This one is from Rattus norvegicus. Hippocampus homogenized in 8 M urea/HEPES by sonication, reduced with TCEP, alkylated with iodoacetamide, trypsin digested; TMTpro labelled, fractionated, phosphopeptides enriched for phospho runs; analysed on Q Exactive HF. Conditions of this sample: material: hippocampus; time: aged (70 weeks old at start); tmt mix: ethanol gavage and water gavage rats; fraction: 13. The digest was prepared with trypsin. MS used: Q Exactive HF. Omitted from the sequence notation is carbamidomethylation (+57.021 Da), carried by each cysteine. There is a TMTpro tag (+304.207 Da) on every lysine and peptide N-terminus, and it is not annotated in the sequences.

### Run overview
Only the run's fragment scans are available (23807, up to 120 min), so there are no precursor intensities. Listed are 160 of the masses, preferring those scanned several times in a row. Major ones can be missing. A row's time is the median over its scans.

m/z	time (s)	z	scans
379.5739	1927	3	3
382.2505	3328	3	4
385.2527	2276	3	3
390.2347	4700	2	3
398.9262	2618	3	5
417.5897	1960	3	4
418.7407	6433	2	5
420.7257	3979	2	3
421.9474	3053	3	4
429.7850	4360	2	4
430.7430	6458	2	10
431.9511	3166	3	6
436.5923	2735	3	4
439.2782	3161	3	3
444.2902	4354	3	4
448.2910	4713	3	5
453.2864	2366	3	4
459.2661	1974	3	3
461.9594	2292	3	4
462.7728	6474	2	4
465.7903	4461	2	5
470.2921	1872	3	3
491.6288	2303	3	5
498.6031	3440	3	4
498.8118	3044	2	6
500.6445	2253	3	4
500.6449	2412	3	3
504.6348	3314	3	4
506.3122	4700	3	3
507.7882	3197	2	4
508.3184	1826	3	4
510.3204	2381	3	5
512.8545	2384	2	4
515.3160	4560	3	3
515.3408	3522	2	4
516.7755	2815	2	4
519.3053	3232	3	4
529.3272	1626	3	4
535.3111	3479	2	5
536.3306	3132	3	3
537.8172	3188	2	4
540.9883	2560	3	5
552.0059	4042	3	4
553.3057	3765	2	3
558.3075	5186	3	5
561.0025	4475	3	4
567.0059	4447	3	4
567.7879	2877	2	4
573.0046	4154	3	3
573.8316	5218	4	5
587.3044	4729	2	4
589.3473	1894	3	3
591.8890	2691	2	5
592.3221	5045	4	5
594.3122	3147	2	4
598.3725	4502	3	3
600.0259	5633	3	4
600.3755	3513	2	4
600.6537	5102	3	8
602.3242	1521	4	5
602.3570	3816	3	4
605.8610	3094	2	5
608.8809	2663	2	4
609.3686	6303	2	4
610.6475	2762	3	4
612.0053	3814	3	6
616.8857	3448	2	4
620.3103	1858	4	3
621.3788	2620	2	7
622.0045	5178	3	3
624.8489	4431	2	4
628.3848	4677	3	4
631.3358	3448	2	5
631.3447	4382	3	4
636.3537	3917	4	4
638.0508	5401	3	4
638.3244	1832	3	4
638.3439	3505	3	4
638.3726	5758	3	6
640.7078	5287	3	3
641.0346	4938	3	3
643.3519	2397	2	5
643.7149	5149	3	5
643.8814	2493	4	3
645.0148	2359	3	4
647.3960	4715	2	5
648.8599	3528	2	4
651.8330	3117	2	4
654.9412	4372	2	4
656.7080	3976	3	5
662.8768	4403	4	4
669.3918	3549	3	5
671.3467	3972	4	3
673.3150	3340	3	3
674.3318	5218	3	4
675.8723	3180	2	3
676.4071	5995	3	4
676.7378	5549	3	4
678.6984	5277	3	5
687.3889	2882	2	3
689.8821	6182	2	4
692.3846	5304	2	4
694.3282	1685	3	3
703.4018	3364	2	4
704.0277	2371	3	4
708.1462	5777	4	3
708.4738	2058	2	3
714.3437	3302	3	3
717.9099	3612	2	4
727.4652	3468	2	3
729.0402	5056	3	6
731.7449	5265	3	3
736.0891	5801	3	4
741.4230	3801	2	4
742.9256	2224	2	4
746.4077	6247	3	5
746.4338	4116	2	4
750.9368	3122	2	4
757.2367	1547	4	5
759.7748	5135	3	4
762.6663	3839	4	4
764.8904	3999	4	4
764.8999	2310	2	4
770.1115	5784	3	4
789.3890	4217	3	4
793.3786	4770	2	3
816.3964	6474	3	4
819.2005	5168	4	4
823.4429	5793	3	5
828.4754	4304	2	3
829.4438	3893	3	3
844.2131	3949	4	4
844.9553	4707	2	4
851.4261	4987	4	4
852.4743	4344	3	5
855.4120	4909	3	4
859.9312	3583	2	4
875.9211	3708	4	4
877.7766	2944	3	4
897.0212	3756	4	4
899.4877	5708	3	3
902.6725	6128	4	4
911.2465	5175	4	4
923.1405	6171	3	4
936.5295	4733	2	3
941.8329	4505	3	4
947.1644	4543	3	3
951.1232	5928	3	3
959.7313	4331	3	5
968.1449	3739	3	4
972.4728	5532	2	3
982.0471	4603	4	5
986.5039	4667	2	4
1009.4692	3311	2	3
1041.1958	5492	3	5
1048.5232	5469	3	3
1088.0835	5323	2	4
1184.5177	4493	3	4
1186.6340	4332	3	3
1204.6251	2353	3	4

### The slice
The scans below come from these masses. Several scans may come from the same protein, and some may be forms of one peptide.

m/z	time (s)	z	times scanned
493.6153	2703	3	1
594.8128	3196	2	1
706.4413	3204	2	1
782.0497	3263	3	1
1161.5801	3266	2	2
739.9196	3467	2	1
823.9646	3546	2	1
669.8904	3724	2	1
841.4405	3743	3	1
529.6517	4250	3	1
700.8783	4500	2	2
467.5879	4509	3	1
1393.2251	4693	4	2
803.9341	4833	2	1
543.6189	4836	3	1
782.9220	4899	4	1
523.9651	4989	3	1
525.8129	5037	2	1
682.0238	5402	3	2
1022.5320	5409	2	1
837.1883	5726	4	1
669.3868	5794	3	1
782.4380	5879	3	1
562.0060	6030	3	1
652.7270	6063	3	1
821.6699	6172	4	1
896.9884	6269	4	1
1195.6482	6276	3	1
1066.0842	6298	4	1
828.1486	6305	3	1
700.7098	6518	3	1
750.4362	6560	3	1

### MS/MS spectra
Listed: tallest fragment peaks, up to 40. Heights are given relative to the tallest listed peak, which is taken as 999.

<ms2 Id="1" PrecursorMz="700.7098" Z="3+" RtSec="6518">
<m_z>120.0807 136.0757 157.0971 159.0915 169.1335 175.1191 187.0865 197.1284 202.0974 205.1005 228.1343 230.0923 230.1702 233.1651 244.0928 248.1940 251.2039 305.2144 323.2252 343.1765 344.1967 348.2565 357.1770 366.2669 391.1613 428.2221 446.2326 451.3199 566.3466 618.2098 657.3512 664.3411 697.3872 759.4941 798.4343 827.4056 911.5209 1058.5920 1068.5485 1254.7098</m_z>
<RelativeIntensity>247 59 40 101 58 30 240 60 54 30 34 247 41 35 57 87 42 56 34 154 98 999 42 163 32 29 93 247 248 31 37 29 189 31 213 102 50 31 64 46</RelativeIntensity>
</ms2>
Best match: unassigned

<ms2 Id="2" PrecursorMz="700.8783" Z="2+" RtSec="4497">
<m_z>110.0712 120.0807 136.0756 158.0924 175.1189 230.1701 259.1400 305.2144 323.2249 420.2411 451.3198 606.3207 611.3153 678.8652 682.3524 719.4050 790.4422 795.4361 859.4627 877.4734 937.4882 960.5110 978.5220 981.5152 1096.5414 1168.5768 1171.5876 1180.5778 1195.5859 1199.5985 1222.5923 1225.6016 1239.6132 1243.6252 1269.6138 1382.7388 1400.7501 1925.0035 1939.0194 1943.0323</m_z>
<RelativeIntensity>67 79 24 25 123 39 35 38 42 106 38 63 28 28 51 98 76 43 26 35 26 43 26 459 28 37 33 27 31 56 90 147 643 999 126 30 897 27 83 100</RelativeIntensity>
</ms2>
Best match: DWLASTFTR - very high
Source protein: Phosphodiesterase (Pde1a, A0A8I5Y792)
Peak annotations: imm(F) (120.0807), y1-NH3 (158.0924), y1 (175.1189), y2-NH3 (259.1400), cleaved tag (305.2144), b1 (420.2411), b2 (606.3207), y5 (611.3153), y6 (682.3524), b3 (719.4050), b4 (790.4422), y7 (795.4361), b5-H2O (859.4627), b5 (877.4734), b6-H2O (960.5110), b6 (978.5220), y8 (981.5152), parent (1400.7501)

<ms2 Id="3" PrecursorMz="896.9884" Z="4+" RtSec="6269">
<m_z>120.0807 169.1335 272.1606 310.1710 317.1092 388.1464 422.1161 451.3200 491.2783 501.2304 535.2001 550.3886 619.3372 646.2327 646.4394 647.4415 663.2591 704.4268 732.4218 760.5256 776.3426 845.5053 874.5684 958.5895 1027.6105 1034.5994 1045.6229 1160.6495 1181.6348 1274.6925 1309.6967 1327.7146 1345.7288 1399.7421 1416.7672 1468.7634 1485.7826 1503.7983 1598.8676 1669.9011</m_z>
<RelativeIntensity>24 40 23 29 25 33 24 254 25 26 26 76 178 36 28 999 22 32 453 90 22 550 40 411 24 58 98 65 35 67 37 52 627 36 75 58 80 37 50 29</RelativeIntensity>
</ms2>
Best match: GEQILLSDNAASLAVQTFLQM(ox)CNLPVK - very high
Source protein: Metaxin-2 (Mtx2, F7FAZ7)
Peak annotations: imm(F) (120.0807), internal-ASL (272.1606), internal-SDN (317.1092), internal-SDNA (388.1464), internal-M(ox)CN (422.1161), y1 (451.3200), b2 (491.2783), internal-M(ox)CNL (535.2001), y2 (550.3886), b3 (619.3372), y3 (647.4415), a4 (704.4268), b4 (732.4218), y4 (760.5256), b5 (845.5053), y5 (874.5684), b6 (958.5895), b7-H2O (1027.6105), y6 (1034.5994), b7 (1045.6229), b8 (1160.6495), y7 (1181.6348), b9 (1274.6925), y8 (1309.6967), b10-H2O (1327.7146), b10 (1345.7288), b11-NH3 (1399.7421), b11 (1416.7672), b12-H2O (1485.7826), b12 (1503.7983), b13-H2O (1598.8676), b14-H2O (1669.9011)

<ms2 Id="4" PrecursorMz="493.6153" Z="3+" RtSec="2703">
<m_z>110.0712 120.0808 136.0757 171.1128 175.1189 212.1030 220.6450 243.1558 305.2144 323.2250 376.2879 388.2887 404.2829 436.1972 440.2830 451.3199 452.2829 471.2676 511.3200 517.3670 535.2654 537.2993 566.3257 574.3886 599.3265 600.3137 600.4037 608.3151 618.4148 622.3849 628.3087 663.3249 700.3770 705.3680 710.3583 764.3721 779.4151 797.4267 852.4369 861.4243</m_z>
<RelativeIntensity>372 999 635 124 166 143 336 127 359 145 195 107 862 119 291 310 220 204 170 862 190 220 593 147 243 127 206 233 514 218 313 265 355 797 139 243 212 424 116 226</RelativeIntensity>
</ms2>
Best match: VLTPTQVM(ox)NR - very high
Source protein: Phosphatidylethanolamine-binding protein 1 (Pebp1, P31044)
Peak annotations: y1 (175.1189), cleaved tag (305.2144), a1 (376.2879), b1 (404.2829), y3 (436.1972), y4-CH4SO (471.2676), b2 (517.3670), y4 (535.2654), y5-CH4SO (599.3265), b3-H2O (600.4037), b3 (618.4148), y5 (663.3249), y6-CH4SO (700.3770), y6 (764.3721), y7-CH4SO (797.4267), y7 (861.4243)

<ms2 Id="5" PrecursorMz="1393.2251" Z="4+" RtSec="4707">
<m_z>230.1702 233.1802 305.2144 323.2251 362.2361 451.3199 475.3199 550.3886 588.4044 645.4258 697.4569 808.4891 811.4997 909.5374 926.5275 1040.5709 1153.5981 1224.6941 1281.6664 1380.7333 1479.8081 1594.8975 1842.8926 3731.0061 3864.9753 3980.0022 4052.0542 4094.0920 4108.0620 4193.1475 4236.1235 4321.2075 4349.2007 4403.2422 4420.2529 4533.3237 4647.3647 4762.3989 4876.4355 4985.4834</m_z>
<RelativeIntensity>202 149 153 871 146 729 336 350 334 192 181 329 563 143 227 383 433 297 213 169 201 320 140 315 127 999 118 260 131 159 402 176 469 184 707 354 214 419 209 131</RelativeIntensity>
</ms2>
Best match: no reliable match

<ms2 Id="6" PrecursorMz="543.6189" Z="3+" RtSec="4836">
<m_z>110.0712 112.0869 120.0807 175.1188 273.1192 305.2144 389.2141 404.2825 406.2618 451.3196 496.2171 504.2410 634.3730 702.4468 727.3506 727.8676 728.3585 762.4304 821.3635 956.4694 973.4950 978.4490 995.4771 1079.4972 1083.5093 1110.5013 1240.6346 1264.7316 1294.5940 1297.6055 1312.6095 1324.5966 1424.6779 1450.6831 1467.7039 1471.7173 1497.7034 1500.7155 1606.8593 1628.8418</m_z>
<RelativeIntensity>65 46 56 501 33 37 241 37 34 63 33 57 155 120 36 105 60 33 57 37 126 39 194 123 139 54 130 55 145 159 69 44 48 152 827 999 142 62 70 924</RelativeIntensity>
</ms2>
Best match: no peptide assigned

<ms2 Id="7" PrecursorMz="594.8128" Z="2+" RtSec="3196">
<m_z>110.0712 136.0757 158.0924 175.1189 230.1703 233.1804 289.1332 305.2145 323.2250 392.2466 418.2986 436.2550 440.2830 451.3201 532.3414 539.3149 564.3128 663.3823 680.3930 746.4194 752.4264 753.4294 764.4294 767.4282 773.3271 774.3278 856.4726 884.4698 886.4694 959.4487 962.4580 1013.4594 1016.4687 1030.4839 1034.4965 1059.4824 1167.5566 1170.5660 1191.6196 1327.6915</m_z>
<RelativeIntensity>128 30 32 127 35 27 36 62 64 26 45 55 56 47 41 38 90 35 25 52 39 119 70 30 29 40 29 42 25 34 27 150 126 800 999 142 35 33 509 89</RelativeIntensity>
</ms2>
Best match: LGGYGMMR - high
Source protein: NADH-ubiquinone oxidoreductase chain 4 (Mt-nd4, P05508)
Peak annotations: imm(Y) (136.0757), y1-NH3 (158.0924), y1 (175.1189), y2-NH3 (289.1332), cleaved tag (305.2145), b1 (418.2986), b3 (532.3414), b5 (752.4264)

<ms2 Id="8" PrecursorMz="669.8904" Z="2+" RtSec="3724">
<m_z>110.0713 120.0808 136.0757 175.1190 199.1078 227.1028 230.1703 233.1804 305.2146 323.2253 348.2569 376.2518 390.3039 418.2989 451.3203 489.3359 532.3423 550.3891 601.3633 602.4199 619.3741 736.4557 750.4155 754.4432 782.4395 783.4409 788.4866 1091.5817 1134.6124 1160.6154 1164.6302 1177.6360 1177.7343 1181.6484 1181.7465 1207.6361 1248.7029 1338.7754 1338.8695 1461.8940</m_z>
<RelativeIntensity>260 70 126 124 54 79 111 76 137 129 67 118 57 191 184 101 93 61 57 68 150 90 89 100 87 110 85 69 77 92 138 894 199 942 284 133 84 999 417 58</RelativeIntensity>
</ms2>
Best match: GMVTGLTLSR - low
Source protein: FGGY carbohydrate kinase domain-containing protein (Fggy, F1LSP9), if the peptide is right
Peak annotations: y1 (175.1190), cleaved tag (305.2146), b5 (750.4155), parent (1338.7754)

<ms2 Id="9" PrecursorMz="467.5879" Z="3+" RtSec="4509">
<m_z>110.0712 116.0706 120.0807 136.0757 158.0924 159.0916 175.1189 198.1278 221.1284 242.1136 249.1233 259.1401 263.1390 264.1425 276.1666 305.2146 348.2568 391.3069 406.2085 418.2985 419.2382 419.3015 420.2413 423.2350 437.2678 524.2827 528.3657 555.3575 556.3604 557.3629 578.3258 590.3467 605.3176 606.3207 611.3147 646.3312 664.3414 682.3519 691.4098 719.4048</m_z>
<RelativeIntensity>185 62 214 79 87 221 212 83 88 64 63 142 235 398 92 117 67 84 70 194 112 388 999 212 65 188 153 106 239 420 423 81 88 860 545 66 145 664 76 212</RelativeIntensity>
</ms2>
Same neutral mass as scan 2, in a different charge state and at about the same time. Shared peaks include that scan's b1, b2, b3, y1, y5 and y6.
Best match: DWLASTFTR - very high
Source protein: Phosphodiesterase (Pde1a, A0A8I5Y792)
Peak annotations: imm(F) (120.0807), y1-NH3 (158.0924), imm(W) (159.0916), y1 (175.1189), internal-TF-CO (221.1284), internal-TF (249.1233), y2-NH3 (259.1401), y2 (276.1666), cleaved tag (305.2146), y3-NH3 (406.2085), b1 (420.2413), y3 (423.2350), y4 (524.2827), a2 (578.3258), b2 (606.3207), y5 (611.3147), y6-H2O (664.3414), y6 (682.3519), a3 (691.4098), b3 (719.4048)

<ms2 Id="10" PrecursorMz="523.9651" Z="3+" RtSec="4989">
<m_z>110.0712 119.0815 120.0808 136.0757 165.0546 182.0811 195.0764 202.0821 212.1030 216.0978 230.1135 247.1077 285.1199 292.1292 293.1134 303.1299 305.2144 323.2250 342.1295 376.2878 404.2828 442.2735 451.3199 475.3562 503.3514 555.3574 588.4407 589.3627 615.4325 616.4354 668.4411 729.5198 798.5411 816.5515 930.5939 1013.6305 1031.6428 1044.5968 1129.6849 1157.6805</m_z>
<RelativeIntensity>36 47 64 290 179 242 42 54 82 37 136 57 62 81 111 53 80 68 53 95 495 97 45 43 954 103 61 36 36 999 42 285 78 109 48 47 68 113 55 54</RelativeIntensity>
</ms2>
Best match: VVLLSNTQTQY - very high
Source protein: Neurotrimin (Ntm, Q62718)
Peak annotations: imm(Y) (136.0757), y1 (182.0811), internal-SN (202.0821), internal-TQ-H2O (212.1030), internal-NT (216.0978), internal-TQ (230.1135), internal-SNT-H2O (285.1199), y2-H2O (292.1292), y2-NH3 (293.1134), internal-SNT (303.1299), cleaved tag (305.2144), a1 (376.2878), b1 (404.2828), a2 (475.3562), b2 (503.3514), a3 (588.4407), b3 (616.4354), b4 (729.5198), b5-H2O (798.5411), b5 (816.5515), b6 (930.5939), b7-H2O (1013.6305), b7 (1031.6428)

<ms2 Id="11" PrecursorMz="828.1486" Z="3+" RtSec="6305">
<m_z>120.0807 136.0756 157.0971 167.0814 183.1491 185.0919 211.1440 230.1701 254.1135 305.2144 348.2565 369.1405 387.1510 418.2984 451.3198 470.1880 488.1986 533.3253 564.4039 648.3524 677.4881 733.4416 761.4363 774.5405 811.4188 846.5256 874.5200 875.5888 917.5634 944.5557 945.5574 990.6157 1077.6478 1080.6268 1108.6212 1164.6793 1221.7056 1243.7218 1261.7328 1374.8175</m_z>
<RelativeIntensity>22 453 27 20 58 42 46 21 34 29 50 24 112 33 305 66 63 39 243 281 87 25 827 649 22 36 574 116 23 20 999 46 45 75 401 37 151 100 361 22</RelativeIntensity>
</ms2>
Best match: LDDLLAYLPSSDTPLLK - very high
Source protein: Conserved oligomeric Golgi complex subunit 1 (Cog1, A0A8I6AFV4)
Peak annotations: imm(Y) (136.0756), internal-PS-CO (157.0971), internal-PS-H2O (167.0814), internal-LP-CO (183.1491), internal-PS (185.0919), internal-LP (211.1440), cleaved tag (305.2144), internal-PSSD (387.1510), b1 (418.2984), y1 (451.3198), internal-PSSDT (488.1986), b2 (533.3253), y2 (564.4039), b3 (648.3524), y3 (677.4881), a4 (733.4416), b4 (761.4363), y4 (774.5405), a5 (846.5256), b5 (874.5200), y5 (875.5888), a6 (917.5634), b6 (945.5574), y6 (990.6157), y7 (1077.6478), a7 (1080.6268), b7 (1108.6212), y8 (1164.6793), b8 (1221.7056), y9-H2O (1243.7218), y9 (1261.7328), y10 (1374.8175)

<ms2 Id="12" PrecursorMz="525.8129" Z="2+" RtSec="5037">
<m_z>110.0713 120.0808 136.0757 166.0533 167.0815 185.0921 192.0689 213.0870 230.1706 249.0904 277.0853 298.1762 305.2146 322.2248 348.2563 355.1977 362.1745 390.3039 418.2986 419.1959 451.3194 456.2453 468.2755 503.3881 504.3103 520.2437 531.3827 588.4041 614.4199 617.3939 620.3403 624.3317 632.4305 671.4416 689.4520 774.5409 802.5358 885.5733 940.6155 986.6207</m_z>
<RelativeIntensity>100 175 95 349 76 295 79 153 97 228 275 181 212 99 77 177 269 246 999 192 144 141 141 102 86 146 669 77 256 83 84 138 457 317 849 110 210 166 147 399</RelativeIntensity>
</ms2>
Best match: LITGLT(-h2o)M(ox) - high
Source protein: NADH-ubiquinone oxidoreductase chain 4 (Mt-nd4, P05508) (or a close relative)
Peak annotations: y1 (166.0533), y2-CH4SO (185.0921), y2 (249.0904), y3-CH4SO (298.1762), cleaved tag (305.2146), y4-CH4SO (355.1977), y3 (362.1745), a1 (390.3039), b1 (418.2986), y4 (419.1959), y5-CH4SO (456.2453), a2 (503.3881), y5 (520.2437), b2 (531.3827), b3-H2O (614.4199), b3 (632.4305), b4-H2O (671.4416), b4 (689.4520), a5 (774.5409), b5 (802.5358), b6 (885.5733)

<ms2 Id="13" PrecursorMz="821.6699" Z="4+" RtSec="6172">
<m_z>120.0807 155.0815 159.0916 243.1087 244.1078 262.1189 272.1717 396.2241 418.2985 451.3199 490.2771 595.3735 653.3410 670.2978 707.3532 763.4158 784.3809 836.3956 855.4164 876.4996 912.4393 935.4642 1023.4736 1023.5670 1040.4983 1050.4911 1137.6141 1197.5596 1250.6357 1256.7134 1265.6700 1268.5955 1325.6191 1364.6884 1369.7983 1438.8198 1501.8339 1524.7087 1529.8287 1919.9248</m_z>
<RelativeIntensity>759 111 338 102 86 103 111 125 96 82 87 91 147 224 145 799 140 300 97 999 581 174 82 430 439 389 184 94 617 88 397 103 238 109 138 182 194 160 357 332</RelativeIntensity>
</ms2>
Best match: LTEDLFNQVPGIQCNPLQGAMYAFPR - very high
Source protein: alanine transaminase (Gpt2, A0A0G2JV84)
Peak annotations: imm(F) (120.0807), internal-PG (155.0815), internal-NQ (243.1087), internal-FN (262.1189), y2 (272.1717), internal-PGIQ (396.2241), b1 (418.2985), y4 (490.2771), y5 (653.3410), internal-PGIQCN (670.2978), b4 (763.4158), y6 (784.3809), y7 (855.4164), b5 (876.4996), y8 (912.4393), y9-NH3 (1023.4736), b6 (1023.5670), y9 (1040.4983), b7 (1137.6141), y11 (1250.6357), b8 (1265.6700), y12 (1364.6884), y13 (1524.7087), y17 (1919.9248)

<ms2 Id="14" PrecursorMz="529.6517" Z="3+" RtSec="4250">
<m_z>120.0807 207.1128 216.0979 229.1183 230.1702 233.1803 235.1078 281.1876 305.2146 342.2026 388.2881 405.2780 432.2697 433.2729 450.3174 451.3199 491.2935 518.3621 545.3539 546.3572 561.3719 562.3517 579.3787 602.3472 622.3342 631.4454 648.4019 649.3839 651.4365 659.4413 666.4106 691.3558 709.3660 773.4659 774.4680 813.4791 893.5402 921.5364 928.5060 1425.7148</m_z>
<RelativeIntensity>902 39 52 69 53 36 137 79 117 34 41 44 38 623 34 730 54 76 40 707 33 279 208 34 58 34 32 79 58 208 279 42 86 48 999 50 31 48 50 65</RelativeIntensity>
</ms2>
Best match: QLLDFSQK - very high
Source protein: Exportin-1 (Xpo1, Q80U96)
Peak annotations: imm(F) (120.0807), internal-FS-CO (207.1128), internal-SQ (216.0979), internal-LD (229.1183), internal-FS (235.1078), cleaved tag (305.2146), internal-LLD (342.2026), a1 (405.2780), b1 (433.2729), y1 (451.3199), a2 (518.3621), b2 (546.3572), y2-H2O (561.3719), y2-NH3 (562.3517), y2 (579.3787), a3 (631.4454), y3-H2O (648.4019), y3-NH3 (649.3839), b3 (659.4413), y3 (666.4106), b4 (774.4680), y4 (813.4791), a5 (893.5402), b5 (921.5364), y5 (928.5060)

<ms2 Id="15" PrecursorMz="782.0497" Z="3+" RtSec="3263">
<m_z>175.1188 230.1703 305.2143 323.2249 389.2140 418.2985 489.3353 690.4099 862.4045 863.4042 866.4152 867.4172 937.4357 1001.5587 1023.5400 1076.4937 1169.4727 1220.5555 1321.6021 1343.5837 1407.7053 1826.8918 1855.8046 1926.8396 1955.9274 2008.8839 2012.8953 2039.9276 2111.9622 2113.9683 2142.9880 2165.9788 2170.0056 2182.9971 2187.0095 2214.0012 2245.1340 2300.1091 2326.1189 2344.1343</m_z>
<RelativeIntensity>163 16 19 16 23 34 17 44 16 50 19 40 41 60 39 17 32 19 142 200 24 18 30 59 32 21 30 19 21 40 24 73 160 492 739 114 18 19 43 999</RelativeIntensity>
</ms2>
Best match: LASGGPVDTGPEYQQEVDR with a sodium ion in place of a proton (+21.982 Da); the site is not settled - high
Source protein: ATP synthase peripheral stalk subunit F6, mitochondrial (Atp5pf, P21571)
Peak annotations: y1 (175.1188), cleaved tag (305.2143), y3 (389.2140), b1 (418.2985), b2 (489.3353), b5 (690.4099), y7 (937.4357), b8 (1023.5400), y10 (1220.5555), y11 (1321.6021), b12 (1407.7053), b15 (1826.8918), y17 (1855.8046), y18 (1926.8396), b16 (1955.9274), b18 (2170.0056), parent (2344.1343)

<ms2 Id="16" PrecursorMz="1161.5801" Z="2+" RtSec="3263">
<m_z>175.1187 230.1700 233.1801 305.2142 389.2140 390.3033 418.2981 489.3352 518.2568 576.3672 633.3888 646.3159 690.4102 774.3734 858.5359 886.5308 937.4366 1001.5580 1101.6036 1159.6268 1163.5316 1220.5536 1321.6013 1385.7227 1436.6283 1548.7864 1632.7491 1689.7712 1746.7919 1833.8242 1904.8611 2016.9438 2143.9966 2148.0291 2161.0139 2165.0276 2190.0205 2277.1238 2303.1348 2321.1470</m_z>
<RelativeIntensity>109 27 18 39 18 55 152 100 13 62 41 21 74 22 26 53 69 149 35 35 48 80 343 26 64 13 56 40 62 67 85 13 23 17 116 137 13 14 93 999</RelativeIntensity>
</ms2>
Compared with scan 15, the neutral mass is about 21.98 Da lighter. Recurring here: that scan's b1, b2, b5, y1, y3, y7, y10 and y11. Shifted by that mass: scan 15's b8 to 1001.5580, b12 to 1385.7227, b18 to 2148.0291, y17 to 1833.8242, y18 to 1904.8611.
Best match: LASGGPVDTGPEYQQEVDR - very high
Source protein: ATP synthase peripheral stalk subunit F6, mitochondrial (Atp5pf, P21571)
Peak annotations: y1 (175.1187), cleaved tag (305.2142), y3 (389.2140), a1 (390.3033), b1 (418.2981), b2 (489.3352), y4 (518.2568), b3 (576.3672), b4 (633.3888), y5 (646.3159), b5 (690.4102), y6 (774.3734), a7 (858.5359), b7 (886.5308), y7 (937.4366), b8 (1001.5580), b10 (1159.6268), y9 (1163.5316), y10 (1220.5536), y11 (1321.6013), b12 (1385.7227), y12 (1436.6283), b13 (1548.7864), y14 (1632.7491), y15 (1689.7712), y16 (1746.7919), y17 (1833.8242), y18 (1904.8611), b18 (2148.0291)

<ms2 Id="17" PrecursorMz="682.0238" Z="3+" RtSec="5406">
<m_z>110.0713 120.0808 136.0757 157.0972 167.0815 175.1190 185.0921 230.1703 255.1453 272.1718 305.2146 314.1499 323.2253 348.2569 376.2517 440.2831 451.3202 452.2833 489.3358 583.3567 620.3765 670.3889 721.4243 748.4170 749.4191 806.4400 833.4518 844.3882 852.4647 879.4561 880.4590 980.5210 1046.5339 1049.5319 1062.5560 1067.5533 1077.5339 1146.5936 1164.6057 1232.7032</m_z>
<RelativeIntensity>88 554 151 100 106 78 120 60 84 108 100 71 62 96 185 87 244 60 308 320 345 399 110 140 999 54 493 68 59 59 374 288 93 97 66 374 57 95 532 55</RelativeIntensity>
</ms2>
Best match: AIMEMPSFYSPTLPR - very high
Source protein: Double-stranded RNA-specific adenosine deaminase (Adar, P55266)
Peak annotations: imm(F) (120.0808), imm(Y) (136.0757), internal-PS-CO (157.0972), internal-PS-H2O (167.0815), y1 (175.1190), internal-PS (185.0921), y2-NH3 (255.1453), y2 (272.1718), cleaved tag (305.2146), a1 (348.2569), b1 (376.2517), b2 (489.3358), y5 (583.3567), b3 (620.3765), y6 (670.3889), a4 (721.4243), b4 (749.4191), y7 (833.4518), a5 (852.4647), b5 (880.4590), y8 (980.5210), b7-H2O (1046.5339), y9 (1067.5533), y10-H2O (1146.5936), y10 (1164.6057)

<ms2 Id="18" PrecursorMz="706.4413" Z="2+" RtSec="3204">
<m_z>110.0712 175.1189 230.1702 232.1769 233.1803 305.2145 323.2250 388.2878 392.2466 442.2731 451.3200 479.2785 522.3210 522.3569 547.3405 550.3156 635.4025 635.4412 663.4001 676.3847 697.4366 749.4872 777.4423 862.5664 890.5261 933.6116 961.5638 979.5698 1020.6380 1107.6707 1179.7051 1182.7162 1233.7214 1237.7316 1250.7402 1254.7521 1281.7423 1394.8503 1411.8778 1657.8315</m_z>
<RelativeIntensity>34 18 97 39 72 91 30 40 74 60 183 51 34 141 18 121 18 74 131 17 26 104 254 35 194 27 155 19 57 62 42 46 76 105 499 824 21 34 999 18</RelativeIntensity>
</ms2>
Best match: SSALNLAK - very high
Source protein: Double-stranded RNA-specific adenosine deaminase (Adar, P55266)
Peak annotations: cleaved tag (305.2145), b1 (392.2466), y1 (451.3200), b2 (479.2785), a3 (522.3210), y2 (522.3569), b3 (550.3156), a4 (635.4025), y3 (635.4412), b4 (663.4001), parent-H2O^2+ (697.4366), y4 (749.4872), b5 (777.4423), y5 (862.5664), b6 (890.5261), y6 (933.6116), b7 (961.5638), y7 (1020.6380), parent (1411.8778)

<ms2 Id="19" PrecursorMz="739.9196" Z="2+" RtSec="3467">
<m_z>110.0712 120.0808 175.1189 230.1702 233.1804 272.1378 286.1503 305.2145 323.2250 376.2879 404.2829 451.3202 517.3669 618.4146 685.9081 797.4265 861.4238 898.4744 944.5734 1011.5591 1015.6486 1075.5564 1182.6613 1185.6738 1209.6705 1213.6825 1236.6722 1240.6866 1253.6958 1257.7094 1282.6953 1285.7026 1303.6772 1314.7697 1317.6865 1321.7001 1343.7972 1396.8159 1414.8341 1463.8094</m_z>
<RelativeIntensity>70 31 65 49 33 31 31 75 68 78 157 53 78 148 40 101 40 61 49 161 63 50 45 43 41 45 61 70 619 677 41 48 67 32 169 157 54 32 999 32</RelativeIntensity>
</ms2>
The same neutral mass as scan 4, in a different charge state, but 13 min later. Shared peaks include that scan's b1, b2, b3, y1 and y7.
Best match: VLTPTQVM(ox)NR - moderate
Source protein: Phosphatidylethanolamine-binding protein 1 (Pebp1, P31044), if the peptide is right
Peak annotations: y1 (175.1189), y2-NH3 (272.1378), cleaved tag (305.2145), a1 (376.2879), b1 (404.2829), b2 (517.3669), b3 (618.4146), y7-CH4SO (797.4265), y7 (861.4238), y8-CH4SO (898.4744), b6 (944.5734), y9-CH4SO (1011.5591), y9 (1075.5564)

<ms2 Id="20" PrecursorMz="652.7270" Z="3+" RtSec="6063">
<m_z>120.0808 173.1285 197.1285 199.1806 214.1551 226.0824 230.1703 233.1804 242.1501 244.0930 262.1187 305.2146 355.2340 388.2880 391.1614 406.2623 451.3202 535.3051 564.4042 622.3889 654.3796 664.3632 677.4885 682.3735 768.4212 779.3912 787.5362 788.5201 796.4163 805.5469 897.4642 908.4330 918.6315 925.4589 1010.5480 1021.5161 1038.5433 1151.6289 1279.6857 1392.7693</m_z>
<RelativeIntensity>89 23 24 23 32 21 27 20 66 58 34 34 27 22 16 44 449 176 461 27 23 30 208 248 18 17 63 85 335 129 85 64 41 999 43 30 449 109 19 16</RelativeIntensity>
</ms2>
Best match: TEFNELIQLLK - very high
Source protein: Tryptophan 5-hydroxylase 2 (Tph2, Q8CGU9)
Peak annotations: imm(F) (120.0808), internal-IQ-CO (214.1551), internal-NE-H2O (226.0824), internal-IQ (242.1501), internal-NE (244.0930), internal-FN (262.1187), cleaved tag (305.2146), internal-LIQ (355.2340), internal-EFN (391.1614), b1 (406.2623), y1 (451.3202), b2 (535.3051), y2 (564.4042), a3 (654.3796), b3-H2O (664.3632), y3 (677.4885), b3 (682.3735), a4 (768.4212), b4-NH3 (779.3912), y4-H2O (787.5362), y4-NH3 (788.5201), b4 (796.4163), y4 (805.5469), a5 (897.4642), b5-NH3 (908.4330), y5 (918.6315), b5 (925.4589), a6 (1010.5480), b6-NH3 (1021.5161), b6 (1038.5433), b7 (1151.6289), b8 (1279.6857), b9 (1392.7693)

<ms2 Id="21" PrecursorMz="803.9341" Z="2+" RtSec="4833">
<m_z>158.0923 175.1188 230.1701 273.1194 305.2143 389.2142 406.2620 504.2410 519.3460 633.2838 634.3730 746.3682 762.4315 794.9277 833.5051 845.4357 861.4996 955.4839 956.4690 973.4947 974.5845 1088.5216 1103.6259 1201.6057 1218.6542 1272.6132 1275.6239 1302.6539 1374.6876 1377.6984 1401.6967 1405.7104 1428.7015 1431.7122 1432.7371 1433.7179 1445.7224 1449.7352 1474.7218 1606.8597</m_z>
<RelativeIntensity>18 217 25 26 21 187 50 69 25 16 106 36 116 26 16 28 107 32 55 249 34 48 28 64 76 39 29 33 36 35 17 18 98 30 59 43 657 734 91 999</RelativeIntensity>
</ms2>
Best match: TLDQVLEDVDR - very high
Source protein: Metaxin-2 (Mtx2, F7FAZ7)
Peak annotations: y1-NH3 (158.0923), y1 (175.1188), y2-NH3 (273.1194), cleaved tag (305.2143), y3 (389.2142), b1 (406.2620), y4 (504.2410), b2 (519.3460), y5 (633.2838), b3 (634.3730), y6 (746.3682), b4 (762.4315), parent-H2O^2+ (794.9277), a5 (833.5051), y7 (845.4357), b5 (861.4996), y8-H2O (955.4839), y8-NH3 (956.4690), y8 (973.4947), b6 (974.5845), y9 (1088.5216), b7 (1103.6259), y10 (1201.6057), b8 (1218.6542), b10 (1432.7371), parent (1606.8597)

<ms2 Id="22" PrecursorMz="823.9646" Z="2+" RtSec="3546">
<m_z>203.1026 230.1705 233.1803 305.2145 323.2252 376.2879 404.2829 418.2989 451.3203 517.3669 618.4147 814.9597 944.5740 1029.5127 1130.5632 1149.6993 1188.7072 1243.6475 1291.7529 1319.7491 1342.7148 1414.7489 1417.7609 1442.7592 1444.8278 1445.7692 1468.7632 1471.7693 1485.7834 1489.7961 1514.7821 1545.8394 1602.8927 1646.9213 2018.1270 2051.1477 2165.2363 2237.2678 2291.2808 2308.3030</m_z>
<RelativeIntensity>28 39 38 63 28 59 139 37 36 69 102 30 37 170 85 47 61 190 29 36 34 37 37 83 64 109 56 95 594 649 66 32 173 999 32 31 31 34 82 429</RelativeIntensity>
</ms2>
Compared with scan 4, this peptide measures about 168.09 Da heavier. Recurring here: that scan's b1, b2 and b3. Shifted by that mass: scan 4's y7 to 1029.5127 (y9 here).
Best match: VLTPTQVMNRPS - high
Source protein: Phosphatidylethanolamine-binding protein 1 (Pebp1, P31044)
Peak annotations: y2 (203.1026), cleaved tag (305.2145), a1 (376.2879), b1 (404.2829), b2 (517.3669), b3 (618.4147), parent-H2O^2+ (814.9597), b6 (944.5740), y9 (1029.5127), y10 (1130.5632), y11 (1243.6475), b10 (1444.8278), parent (1646.9213)

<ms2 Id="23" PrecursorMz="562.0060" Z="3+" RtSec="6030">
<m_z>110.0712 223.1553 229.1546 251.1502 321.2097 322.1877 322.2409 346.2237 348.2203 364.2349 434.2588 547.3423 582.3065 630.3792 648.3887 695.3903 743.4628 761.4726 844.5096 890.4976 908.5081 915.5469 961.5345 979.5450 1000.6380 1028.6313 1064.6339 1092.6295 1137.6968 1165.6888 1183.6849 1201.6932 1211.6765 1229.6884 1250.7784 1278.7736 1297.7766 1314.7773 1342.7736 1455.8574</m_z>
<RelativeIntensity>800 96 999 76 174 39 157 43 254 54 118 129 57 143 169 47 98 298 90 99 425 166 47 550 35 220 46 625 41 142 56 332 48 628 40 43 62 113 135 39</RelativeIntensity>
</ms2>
Best match: ELTLM(ox)ALHIIPL - very high
Source protein: NADH-ubiquinone oxidoreductase chain 4 (Mt-nd4, P05508)
Peak annotations: imm(H) (110.0712), internal-LH-CO (223.1553), y2 (229.1546), internal-LH (251.1502), internal-ALH (322.1877), internal-LHI (364.2349), b1 (434.2588), b2 (547.3423), b3-H2O (630.3792), b3 (648.3887), b4-H2O (743.4628), b4 (761.4726), b5-CH4SO (844.5096), b5-H2O (890.4976), b5 (908.5081), b6-CH4SO (915.5469), b6-H2O (961.5345), b6 (979.5450), b7-CH4SO (1028.6313), a7 (1064.6339), b7 (1092.6295), b8-CH4SO (1165.6888), a8 (1201.6932), b8-H2O (1211.6765), b8 (1229.6884), b9-CH4SO (1278.7736), a9 (1314.7773), b9 (1342.7736), b10 (1455.8574)

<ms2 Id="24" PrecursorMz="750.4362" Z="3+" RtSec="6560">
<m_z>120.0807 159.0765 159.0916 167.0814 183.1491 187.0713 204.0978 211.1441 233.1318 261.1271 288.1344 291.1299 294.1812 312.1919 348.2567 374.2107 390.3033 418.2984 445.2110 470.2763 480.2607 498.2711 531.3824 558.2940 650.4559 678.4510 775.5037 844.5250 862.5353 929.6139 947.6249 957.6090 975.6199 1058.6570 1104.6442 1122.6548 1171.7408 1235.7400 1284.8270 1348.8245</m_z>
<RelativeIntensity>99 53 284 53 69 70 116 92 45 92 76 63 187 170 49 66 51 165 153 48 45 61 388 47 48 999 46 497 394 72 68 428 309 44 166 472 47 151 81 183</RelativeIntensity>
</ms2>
Best match: IIFPSIM(ox)LLPLTWLSAN - very high
Source protein: NADH-ubiquinone oxidoreductase chain 4 (Mt-nd4, P05508)
Peak annotations: imm(F) (120.0807), internal-SA (159.0765), imm(W) (159.0916), internal-LP-CO (183.1491), y2-NH3 (187.0713), y2 (204.0978), internal-LP (211.1441), internal-IM(ox)-CO (233.1318), internal-IM(ox) (261.1271), internal-TW (288.1344), y3 (291.1299), internal-PLT-H2O (294.1812), internal-PLT (312.1919), internal-IM(ox)L (374.2107), a1 (390.3033), b1 (418.2984), internal-PSIM(ox) (445.2110), internal-PLTW (498.2711), b2 (531.3824), internal-PSIM(ox)L (558.2940), a3 (650.4559), b3 (678.4510), b4 (775.5037), b5-H2O (844.5250), b5 (862.5353), a6 (947.6249), b6-H2O (957.6090), b6 (975.6199), b7-CH4SO (1058.6570), b7-H2O (1104.6442), b7 (1122.6548), b8-CH4SO (1171.7408), b8 (1235.7400), b9-CH4SO (1284.8270), b9 (1348.8245)

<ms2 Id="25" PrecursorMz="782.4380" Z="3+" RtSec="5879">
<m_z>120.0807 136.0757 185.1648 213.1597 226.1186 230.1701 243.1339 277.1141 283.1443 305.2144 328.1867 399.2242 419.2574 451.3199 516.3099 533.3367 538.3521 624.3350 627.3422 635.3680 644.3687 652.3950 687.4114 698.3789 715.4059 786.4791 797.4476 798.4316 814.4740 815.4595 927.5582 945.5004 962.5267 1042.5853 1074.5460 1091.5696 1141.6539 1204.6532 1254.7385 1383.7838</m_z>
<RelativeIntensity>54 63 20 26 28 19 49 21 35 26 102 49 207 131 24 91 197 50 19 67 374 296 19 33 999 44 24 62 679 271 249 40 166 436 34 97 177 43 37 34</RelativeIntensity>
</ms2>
Best match: NPQAVLDVLEFYNSK - very high
Source protein: Serine/threonine-protein kinase PAK 1 (Pak1, P35465)
Peak annotations: imm(F) (120.0807), imm(Y) (136.0757), internal-VL-CO (185.1648), internal-VL (213.1597), internal-PQ (226.1186), internal-LE (243.1339), cleaved tag (305.2144), internal-VLD (328.1867), y4-H2O^2+ (399.2242), b1 (419.2574), y1 (451.3199), b2 (516.3099), y2 (538.3521), internal-PQAVLD (624.3350), b3-NH3 (627.3422), y3-NH3 (635.3680), b3 (644.3687), y3 (652.3950), a4 (687.4114), b4-NH3 (698.3789), b4 (715.4059), a5 (786.4791), b5-NH3 (797.4476), y4-NH3 (798.4316), b5 (814.4740), y4 (815.4595), b6 (927.5582), y5-NH3 (945.5004), y5 (962.5267), b7 (1042.5853), y6-NH3 (1074.5460), y6 (1091.5696), b8 (1141.6539), y7 (1204.6532), b9 (1254.7385), b10 (1383.7838)

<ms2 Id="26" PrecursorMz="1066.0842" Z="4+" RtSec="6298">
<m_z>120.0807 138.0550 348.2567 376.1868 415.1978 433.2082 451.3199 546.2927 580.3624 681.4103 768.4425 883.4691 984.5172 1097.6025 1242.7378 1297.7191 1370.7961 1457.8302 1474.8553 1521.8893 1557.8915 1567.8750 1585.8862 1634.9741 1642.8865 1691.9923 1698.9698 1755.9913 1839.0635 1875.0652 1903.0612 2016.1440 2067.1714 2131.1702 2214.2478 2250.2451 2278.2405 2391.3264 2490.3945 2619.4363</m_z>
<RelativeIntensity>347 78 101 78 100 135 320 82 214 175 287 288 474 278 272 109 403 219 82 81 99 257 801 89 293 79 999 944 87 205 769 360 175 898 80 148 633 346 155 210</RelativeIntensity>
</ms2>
Best match: KSTM(ox)VAQSQIGFIDFIVEPTFSLLTDSTEK - very high
Source protein: Phosphodiesterase (Pde1a, A0A8I5Y792)
Peak annotations: imm(F) (120.0807), internal-FID (376.1868), internal-GFID (433.2082), y1 (451.3199), internal-PTFSL (546.2927), y2 (580.3624), y3 (681.4103), y4 (768.4425), y5 (883.4691), y6 (984.5172), y7 (1097.6025), b6 (1242.7378), y9 (1297.7191), b7 (1370.7961), b8 (1457.8302), b9-CH4SO (1521.8893), a9 (1557.8915), b9-H2O (1567.8750), b9 (1585.8862), b10-CH4SO (1634.9741), y12 (1642.8865), b11-CH4SO (1691.9923), b10 (1698.9698), b11 (1755.9913), b12-CH4SO (1839.0635), a12 (1875.0652), b12 (1903.0612), b13 (2016.1440), b14-CH4SO (2067.1714), b14 (2131.1702), b15-CH4SO (2214.2478), a15 (2250.2451), b15 (2278.2405), b16 (2391.3264), b17 (2490.3945), b18 (2619.4363)

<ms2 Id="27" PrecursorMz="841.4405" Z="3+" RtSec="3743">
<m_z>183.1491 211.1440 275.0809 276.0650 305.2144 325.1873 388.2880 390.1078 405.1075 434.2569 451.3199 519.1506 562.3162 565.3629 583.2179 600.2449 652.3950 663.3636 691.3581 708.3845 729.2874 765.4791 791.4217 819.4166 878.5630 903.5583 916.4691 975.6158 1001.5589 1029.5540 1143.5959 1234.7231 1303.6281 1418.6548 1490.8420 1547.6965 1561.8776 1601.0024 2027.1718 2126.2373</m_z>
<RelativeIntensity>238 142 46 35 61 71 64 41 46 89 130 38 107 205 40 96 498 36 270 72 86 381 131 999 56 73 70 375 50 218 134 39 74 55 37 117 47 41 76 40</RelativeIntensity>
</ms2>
Best match: EQEQPLNCDEPILSNK - very high
Source protein: Phosphatidylethanolamine-binding protein 1 (Pebp1, P31044)
Peak annotations: internal-PL-CO (183.1491), internal-PL (211.1440), internal-NC (275.0809), internal-CD (276.0650), cleaved tag (305.2144), internal-PLN (325.1873), internal-NCD (390.1078), internal-CDE (405.1075), b1 (434.2569), y1 (451.3199), internal-NCDE (519.1506), b2 (562.3162), y2 (565.3629), internal-PLNCD (600.2449), y3 (652.3950), a3 (663.3636), b3 (691.3581), internal-PLNCDE (729.2874), y4 (765.4791), a4 (791.4217), b4 (819.4166), y5 (878.5630), b5 (916.4691), y6 (975.6158), a6 (1001.5589), b6 (1029.5540), b7 (1143.5959), b8 (1303.6281), b9 (1418.6548), b10 (1547.6965)

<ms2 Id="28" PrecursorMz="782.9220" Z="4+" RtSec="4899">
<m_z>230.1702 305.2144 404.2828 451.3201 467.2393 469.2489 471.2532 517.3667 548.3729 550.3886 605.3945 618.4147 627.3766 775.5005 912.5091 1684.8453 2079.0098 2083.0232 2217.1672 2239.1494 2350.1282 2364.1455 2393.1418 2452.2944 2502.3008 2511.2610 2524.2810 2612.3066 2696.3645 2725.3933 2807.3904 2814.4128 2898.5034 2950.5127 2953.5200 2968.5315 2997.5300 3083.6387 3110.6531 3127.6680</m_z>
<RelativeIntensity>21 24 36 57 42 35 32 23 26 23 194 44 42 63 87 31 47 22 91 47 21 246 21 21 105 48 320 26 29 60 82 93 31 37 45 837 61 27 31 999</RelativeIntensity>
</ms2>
Best match: VLTPTQVMNRPSSISWDGLDPGK and a sodium ion in place of a proton (+21.982 Da), position not fixed by the fragments - low
Source protein: Phosphatidylethanolamine-binding protein 1 (Pebp1, P31044), if the peptide is right
Peak annotations: cleaved tag (305.2144), b1 (404.2828), y1 (451.3201), b2 (517.3667), y3 (605.3945), b3 (618.4147), y13 (1684.8453), b17 (2239.1494), y20 (2511.2610), b20 (2524.2810), y21 (2612.3066), y22 (2725.3933)

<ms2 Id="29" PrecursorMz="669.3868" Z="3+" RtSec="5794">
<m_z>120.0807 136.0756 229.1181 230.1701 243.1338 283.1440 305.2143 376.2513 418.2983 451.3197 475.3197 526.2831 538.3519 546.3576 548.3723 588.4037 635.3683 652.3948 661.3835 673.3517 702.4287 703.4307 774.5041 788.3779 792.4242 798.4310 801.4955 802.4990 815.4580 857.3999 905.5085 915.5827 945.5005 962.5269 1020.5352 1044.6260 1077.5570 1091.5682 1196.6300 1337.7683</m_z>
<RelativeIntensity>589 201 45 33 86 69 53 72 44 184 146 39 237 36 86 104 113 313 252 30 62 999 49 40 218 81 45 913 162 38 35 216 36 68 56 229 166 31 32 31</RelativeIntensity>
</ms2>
Compared with scan 25, this peptide measures about 339.15 Da lighter. Shared peaks include scan 25's y1, y2, y3, y4, y5 and y6. Shifted by that mass: scan 25's b4 to 376.2513 (b1 here), b5 to 475.3197 (b2 here), b6 to 588.4037 (b3 here), b7 to 703.4307 (b4 here), b8 to 802.4990 (b5 here).
Best match: AVLDVLEFYNSK - very high
Source protein: Serine/threonine-protein kinase PAK 1 (Pak1, P35465)
Peak annotations: imm(F) (120.0807), imm(Y) (136.0756), internal-LD (229.1181), internal-LE (243.1338), cleaved tag (305.2143), b1 (376.2513), y1 (451.3197), b2 (475.3197), y2 (538.3519), b3 (588.4037), y3-NH3 (635.3683), y3 (652.3948), b4 (703.4307), a5 (774.5041), y4-NH3 (798.4310), b5 (802.4990), y4 (815.4580), b6 (915.5827), y5-NH3 (945.5005), y5 (962.5269), b7 (1044.6260), y6 (1091.5682)

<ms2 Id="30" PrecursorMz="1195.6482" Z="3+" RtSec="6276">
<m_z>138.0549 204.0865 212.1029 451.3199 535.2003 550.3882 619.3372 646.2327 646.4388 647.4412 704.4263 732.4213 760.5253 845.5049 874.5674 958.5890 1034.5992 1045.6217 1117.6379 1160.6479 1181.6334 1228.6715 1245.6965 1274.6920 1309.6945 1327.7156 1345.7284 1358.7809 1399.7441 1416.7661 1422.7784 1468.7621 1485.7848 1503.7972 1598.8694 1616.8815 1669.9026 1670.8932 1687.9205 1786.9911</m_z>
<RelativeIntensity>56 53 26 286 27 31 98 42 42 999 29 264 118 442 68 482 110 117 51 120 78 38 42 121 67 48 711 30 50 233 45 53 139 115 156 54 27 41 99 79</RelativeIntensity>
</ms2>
Same neutral mass as scan 3, at another charge and at about the same time. The peaks in common include scan 3's y1, y2, y3, y4, y5, y6, y7 and y8.
Best match: GEQILLSDNAASLAVQTFLQM(ox)CNLPVK - very high
Source protein: Metaxin-2 (Mtx2, F7FAZ7)
Peak annotations: y1 (451.3199), internal-M(ox)CNL (535.2003), y2 (550.3882), b3 (619.3372), y3 (647.4412), a4 (704.4263), b4 (732.4213), y4 (760.5253), b5 (845.5049), y5 (874.5674), b6 (958.5890), y6 (1034.5992), b7 (1045.6217), y7-CH4SO (1117.6379), b8 (1160.6479), y7 (1181.6334), y8-CH4SO (1245.6965), b9 (1274.6920), y8 (1309.6945), b10-H2O (1327.7156), b10 (1345.7284), y9-CH4SO (1358.7809), b11-NH3 (1399.7441), b11 (1416.7661), y9 (1422.7784), b12-H2O (1485.7848), b12 (1503.7972), b13-H2O (1598.8694), b13 (1616.8815), b14-H2O (1669.9026), y11 (1670.8932), b14 (1687.9205), b15 (1786.9911)

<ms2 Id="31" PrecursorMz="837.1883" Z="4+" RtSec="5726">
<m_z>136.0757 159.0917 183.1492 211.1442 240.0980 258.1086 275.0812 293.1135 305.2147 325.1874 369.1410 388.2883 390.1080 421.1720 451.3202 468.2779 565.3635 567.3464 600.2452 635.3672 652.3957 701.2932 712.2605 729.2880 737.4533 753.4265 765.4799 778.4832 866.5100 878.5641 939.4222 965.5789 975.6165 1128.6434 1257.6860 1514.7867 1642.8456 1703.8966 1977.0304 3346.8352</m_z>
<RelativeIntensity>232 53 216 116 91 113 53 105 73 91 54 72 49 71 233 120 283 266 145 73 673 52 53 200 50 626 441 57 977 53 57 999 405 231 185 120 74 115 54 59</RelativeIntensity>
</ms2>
Compared with scan 27, this peptide measures about 823.42 Da heavier. The peaks in common include scan 27's y1, y2, y3, y4, y5 and y6. Shifted by that mass: that scan's b1 to 1257.6860 (b7 here), b3 to 1514.7867 (b9 here), b4 to 1642.8456 (b10 here).
Best match: YVWLVYEQEQPLNCDEPILSNK - very high
Source protein: Phosphatidylethanolamine-binding protein 1 (Pebp1, P31044)
Peak annotations: imm(Y) (136.0757), imm(W) (159.0917), internal-PL-CO (183.1492), internal-PL (211.1442), internal-EQ-H2O (240.0980), internal-EQ (258.1086), internal-NC (275.0812), internal-YE (293.1135), cleaved tag (305.2147), internal-PLN (325.1874), internal-NCD (390.1080), internal-YEQ (421.1720), y1 (451.3202), b1 (468.2779), y2 (565.3635), b2 (567.3464), internal-PLNCD (600.2452), y3-NH3 (635.3672), y3 (652.3957), internal-PLNCDE (729.2880), b3 (753.4265), y4 (765.4799), b4 (866.5100), y5 (878.5641), b5 (965.5789), y6 (975.6165), b6 (1128.6434), b7 (1257.6860), b9 (1514.7867), b10 (1642.8456), y12 (1703.8966)

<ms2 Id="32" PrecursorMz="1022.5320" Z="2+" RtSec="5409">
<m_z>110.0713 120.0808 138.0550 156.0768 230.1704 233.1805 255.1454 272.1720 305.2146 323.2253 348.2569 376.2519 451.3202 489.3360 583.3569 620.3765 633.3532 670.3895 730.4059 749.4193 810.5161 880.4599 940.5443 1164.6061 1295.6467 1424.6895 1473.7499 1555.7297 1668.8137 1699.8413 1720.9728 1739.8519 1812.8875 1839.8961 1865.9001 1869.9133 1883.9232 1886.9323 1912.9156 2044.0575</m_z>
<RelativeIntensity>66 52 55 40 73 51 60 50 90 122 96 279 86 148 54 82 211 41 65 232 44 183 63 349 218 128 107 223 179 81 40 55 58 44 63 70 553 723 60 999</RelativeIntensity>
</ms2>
Same neutral mass as scan 17, at another charge and at about the same time. The peaks in common include that scan's b2, b3, b4, b5, y2, y5, y6 and y10.
Best match: AIMEMPSFYSPTLPR - very high
Source protein: Double-stranded RNA-specific adenosine deaminase (Adar, P55266)
Peak annotations: imm(F) (120.0808), y2-NH3 (255.1454), y2 (272.1720), cleaved tag (305.2146), a1 (348.2569), b1 (376.2519), b2 (489.3360), y5 (583.3569), b3 (620.3765), y6 (670.3895), b4 (749.4193), b5 (880.4599), y10 (1164.6061), y11 (1295.6467), y12 (1424.6895), y13 (1555.7297), y14 (1668.8137), parent (2044.0575)

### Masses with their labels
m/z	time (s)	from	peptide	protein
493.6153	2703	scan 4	VLTPTQVM(ox)NR	Pebp1
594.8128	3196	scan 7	LGGYGMMR	Mt-nd4
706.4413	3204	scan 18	SSALNLAK	Adar
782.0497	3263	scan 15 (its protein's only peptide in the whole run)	LASGGPVDTGPEYQQEVDR + a sodium ion in place of a proton (+21.982 Da) (site open)	Atp5pf (rests on one peptide)
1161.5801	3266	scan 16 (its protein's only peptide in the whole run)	LASGGPVDTGPEYQQEVDR	Atp5pf (rests on one peptide)
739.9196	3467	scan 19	VLTPTQVM(ox)NR (uncertain)	Pebp1, if the peptide is right
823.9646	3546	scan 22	VLTPTQVMNRPS	Pebp1
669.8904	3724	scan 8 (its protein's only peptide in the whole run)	GMVTGLTLSR (uncertain)	Fggy, if the peptide is right (rests on one peptide)
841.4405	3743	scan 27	EQEQPLNCDEPILSNK	Pebp1
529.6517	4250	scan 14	QLLDFSQK	Xpo1
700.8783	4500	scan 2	DWLASTFTR	Pde1a
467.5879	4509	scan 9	DWLASTFTR	Pde1a
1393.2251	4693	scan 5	no label	-
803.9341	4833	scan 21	TLDQVLEDVDR	Mtx2
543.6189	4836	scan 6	no label	-
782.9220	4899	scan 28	VLTPTQVMNRPSSISWDGLDPGK and a sodium ion in place of a proton (+21.982 Da), position not fixed by the fragments (only a guess)	Pebp1, if the peptide is right
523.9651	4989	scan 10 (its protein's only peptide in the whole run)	VVLLSNTQTQY	Ntm (rests on one peptide)
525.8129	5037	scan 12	LITGLT(-h2o)M(ox)	Mt-nd4 (or a close relative)
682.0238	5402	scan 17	AIMEMPSFYSPTLPR	Adar
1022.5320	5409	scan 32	AIMEMPSFYSPTLPR	Adar
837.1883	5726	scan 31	YVWLVYEQEQPLNCDEPILSNK	Pebp1
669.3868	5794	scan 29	AVLDVLEFYNSK	Pak1
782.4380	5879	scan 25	NPQAVLDVLEFYNSK	Pak1
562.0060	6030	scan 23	ELTLM(ox)ALHIIPL	Mt-nd4
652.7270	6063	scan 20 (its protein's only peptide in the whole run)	TEFNELIQLLK	Tph2 (rests on one peptide)
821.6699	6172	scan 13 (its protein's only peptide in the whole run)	LTEDLFNQVPGIQCNPLQGAMYAFPR	Gpt2 (rests on one peptide)
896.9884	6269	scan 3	GEQILLSDNAASLAVQTFLQM(ox)CNLPVK	Mtx2
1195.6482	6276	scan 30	GEQILLSDNAASLAVQTFLQM(ox)CNLPVK	Mtx2
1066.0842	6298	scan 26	KSTM(ox)VAQSQIGFIDFIVEPTFSLLTDSTEK	Pde1a
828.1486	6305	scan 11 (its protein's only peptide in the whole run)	LDDLLAYLPSSDTPLLK	Cog1 (rests on one peptide)
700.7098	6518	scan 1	no label	-
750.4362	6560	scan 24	IIFPSIM(ox)LLPLTWLSAN	Mt-nd4

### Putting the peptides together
- Scans 2, 9 and 26: 2 peptides of Phosphodiesterase (Pde1a, A0A8I5Y792). These scans cover residues 118-126 and 432-461 of its 565 residues.
- Scans 3, 21 and 30: 2 peptides of Metaxin-2 (Mtx2, F7FAZ7). These scans cover residues 30-56 and 178-188 of its 263 residues.
- Scans 4, 22, 27 and 31: 4 peptides of Phosphatidylethanolamine-binding protein 1 (Pebp1, P31044). These scans cover residues 40-51 and 120-141 of its 187 residues. Scans 19 and 28 may belong here too.
- Scans 7, 12, 23 and 24: 4 peptides of NADH-ubiquinone oxidoreductase chain 4 (Mt-nd4, P05508). These scans cover residues 4-20, 238-245, 433-444 and 453-459 of its 459 residues. 1 of the peptides could also come from a close relative.
- Scans 17, 18 and 32: 2 peptides of Double-stranded RNA-specific adenosine deaminase (Adar, P55266). These scans cover residues 263-270 and 425-439 of its 1175 residues.
- Scans 25 and 29: 2 peptides of Serine/threonine-protein kinase PAK 1 (Pak1, P35465). These scans cover residues 120-134 of its 544 residues.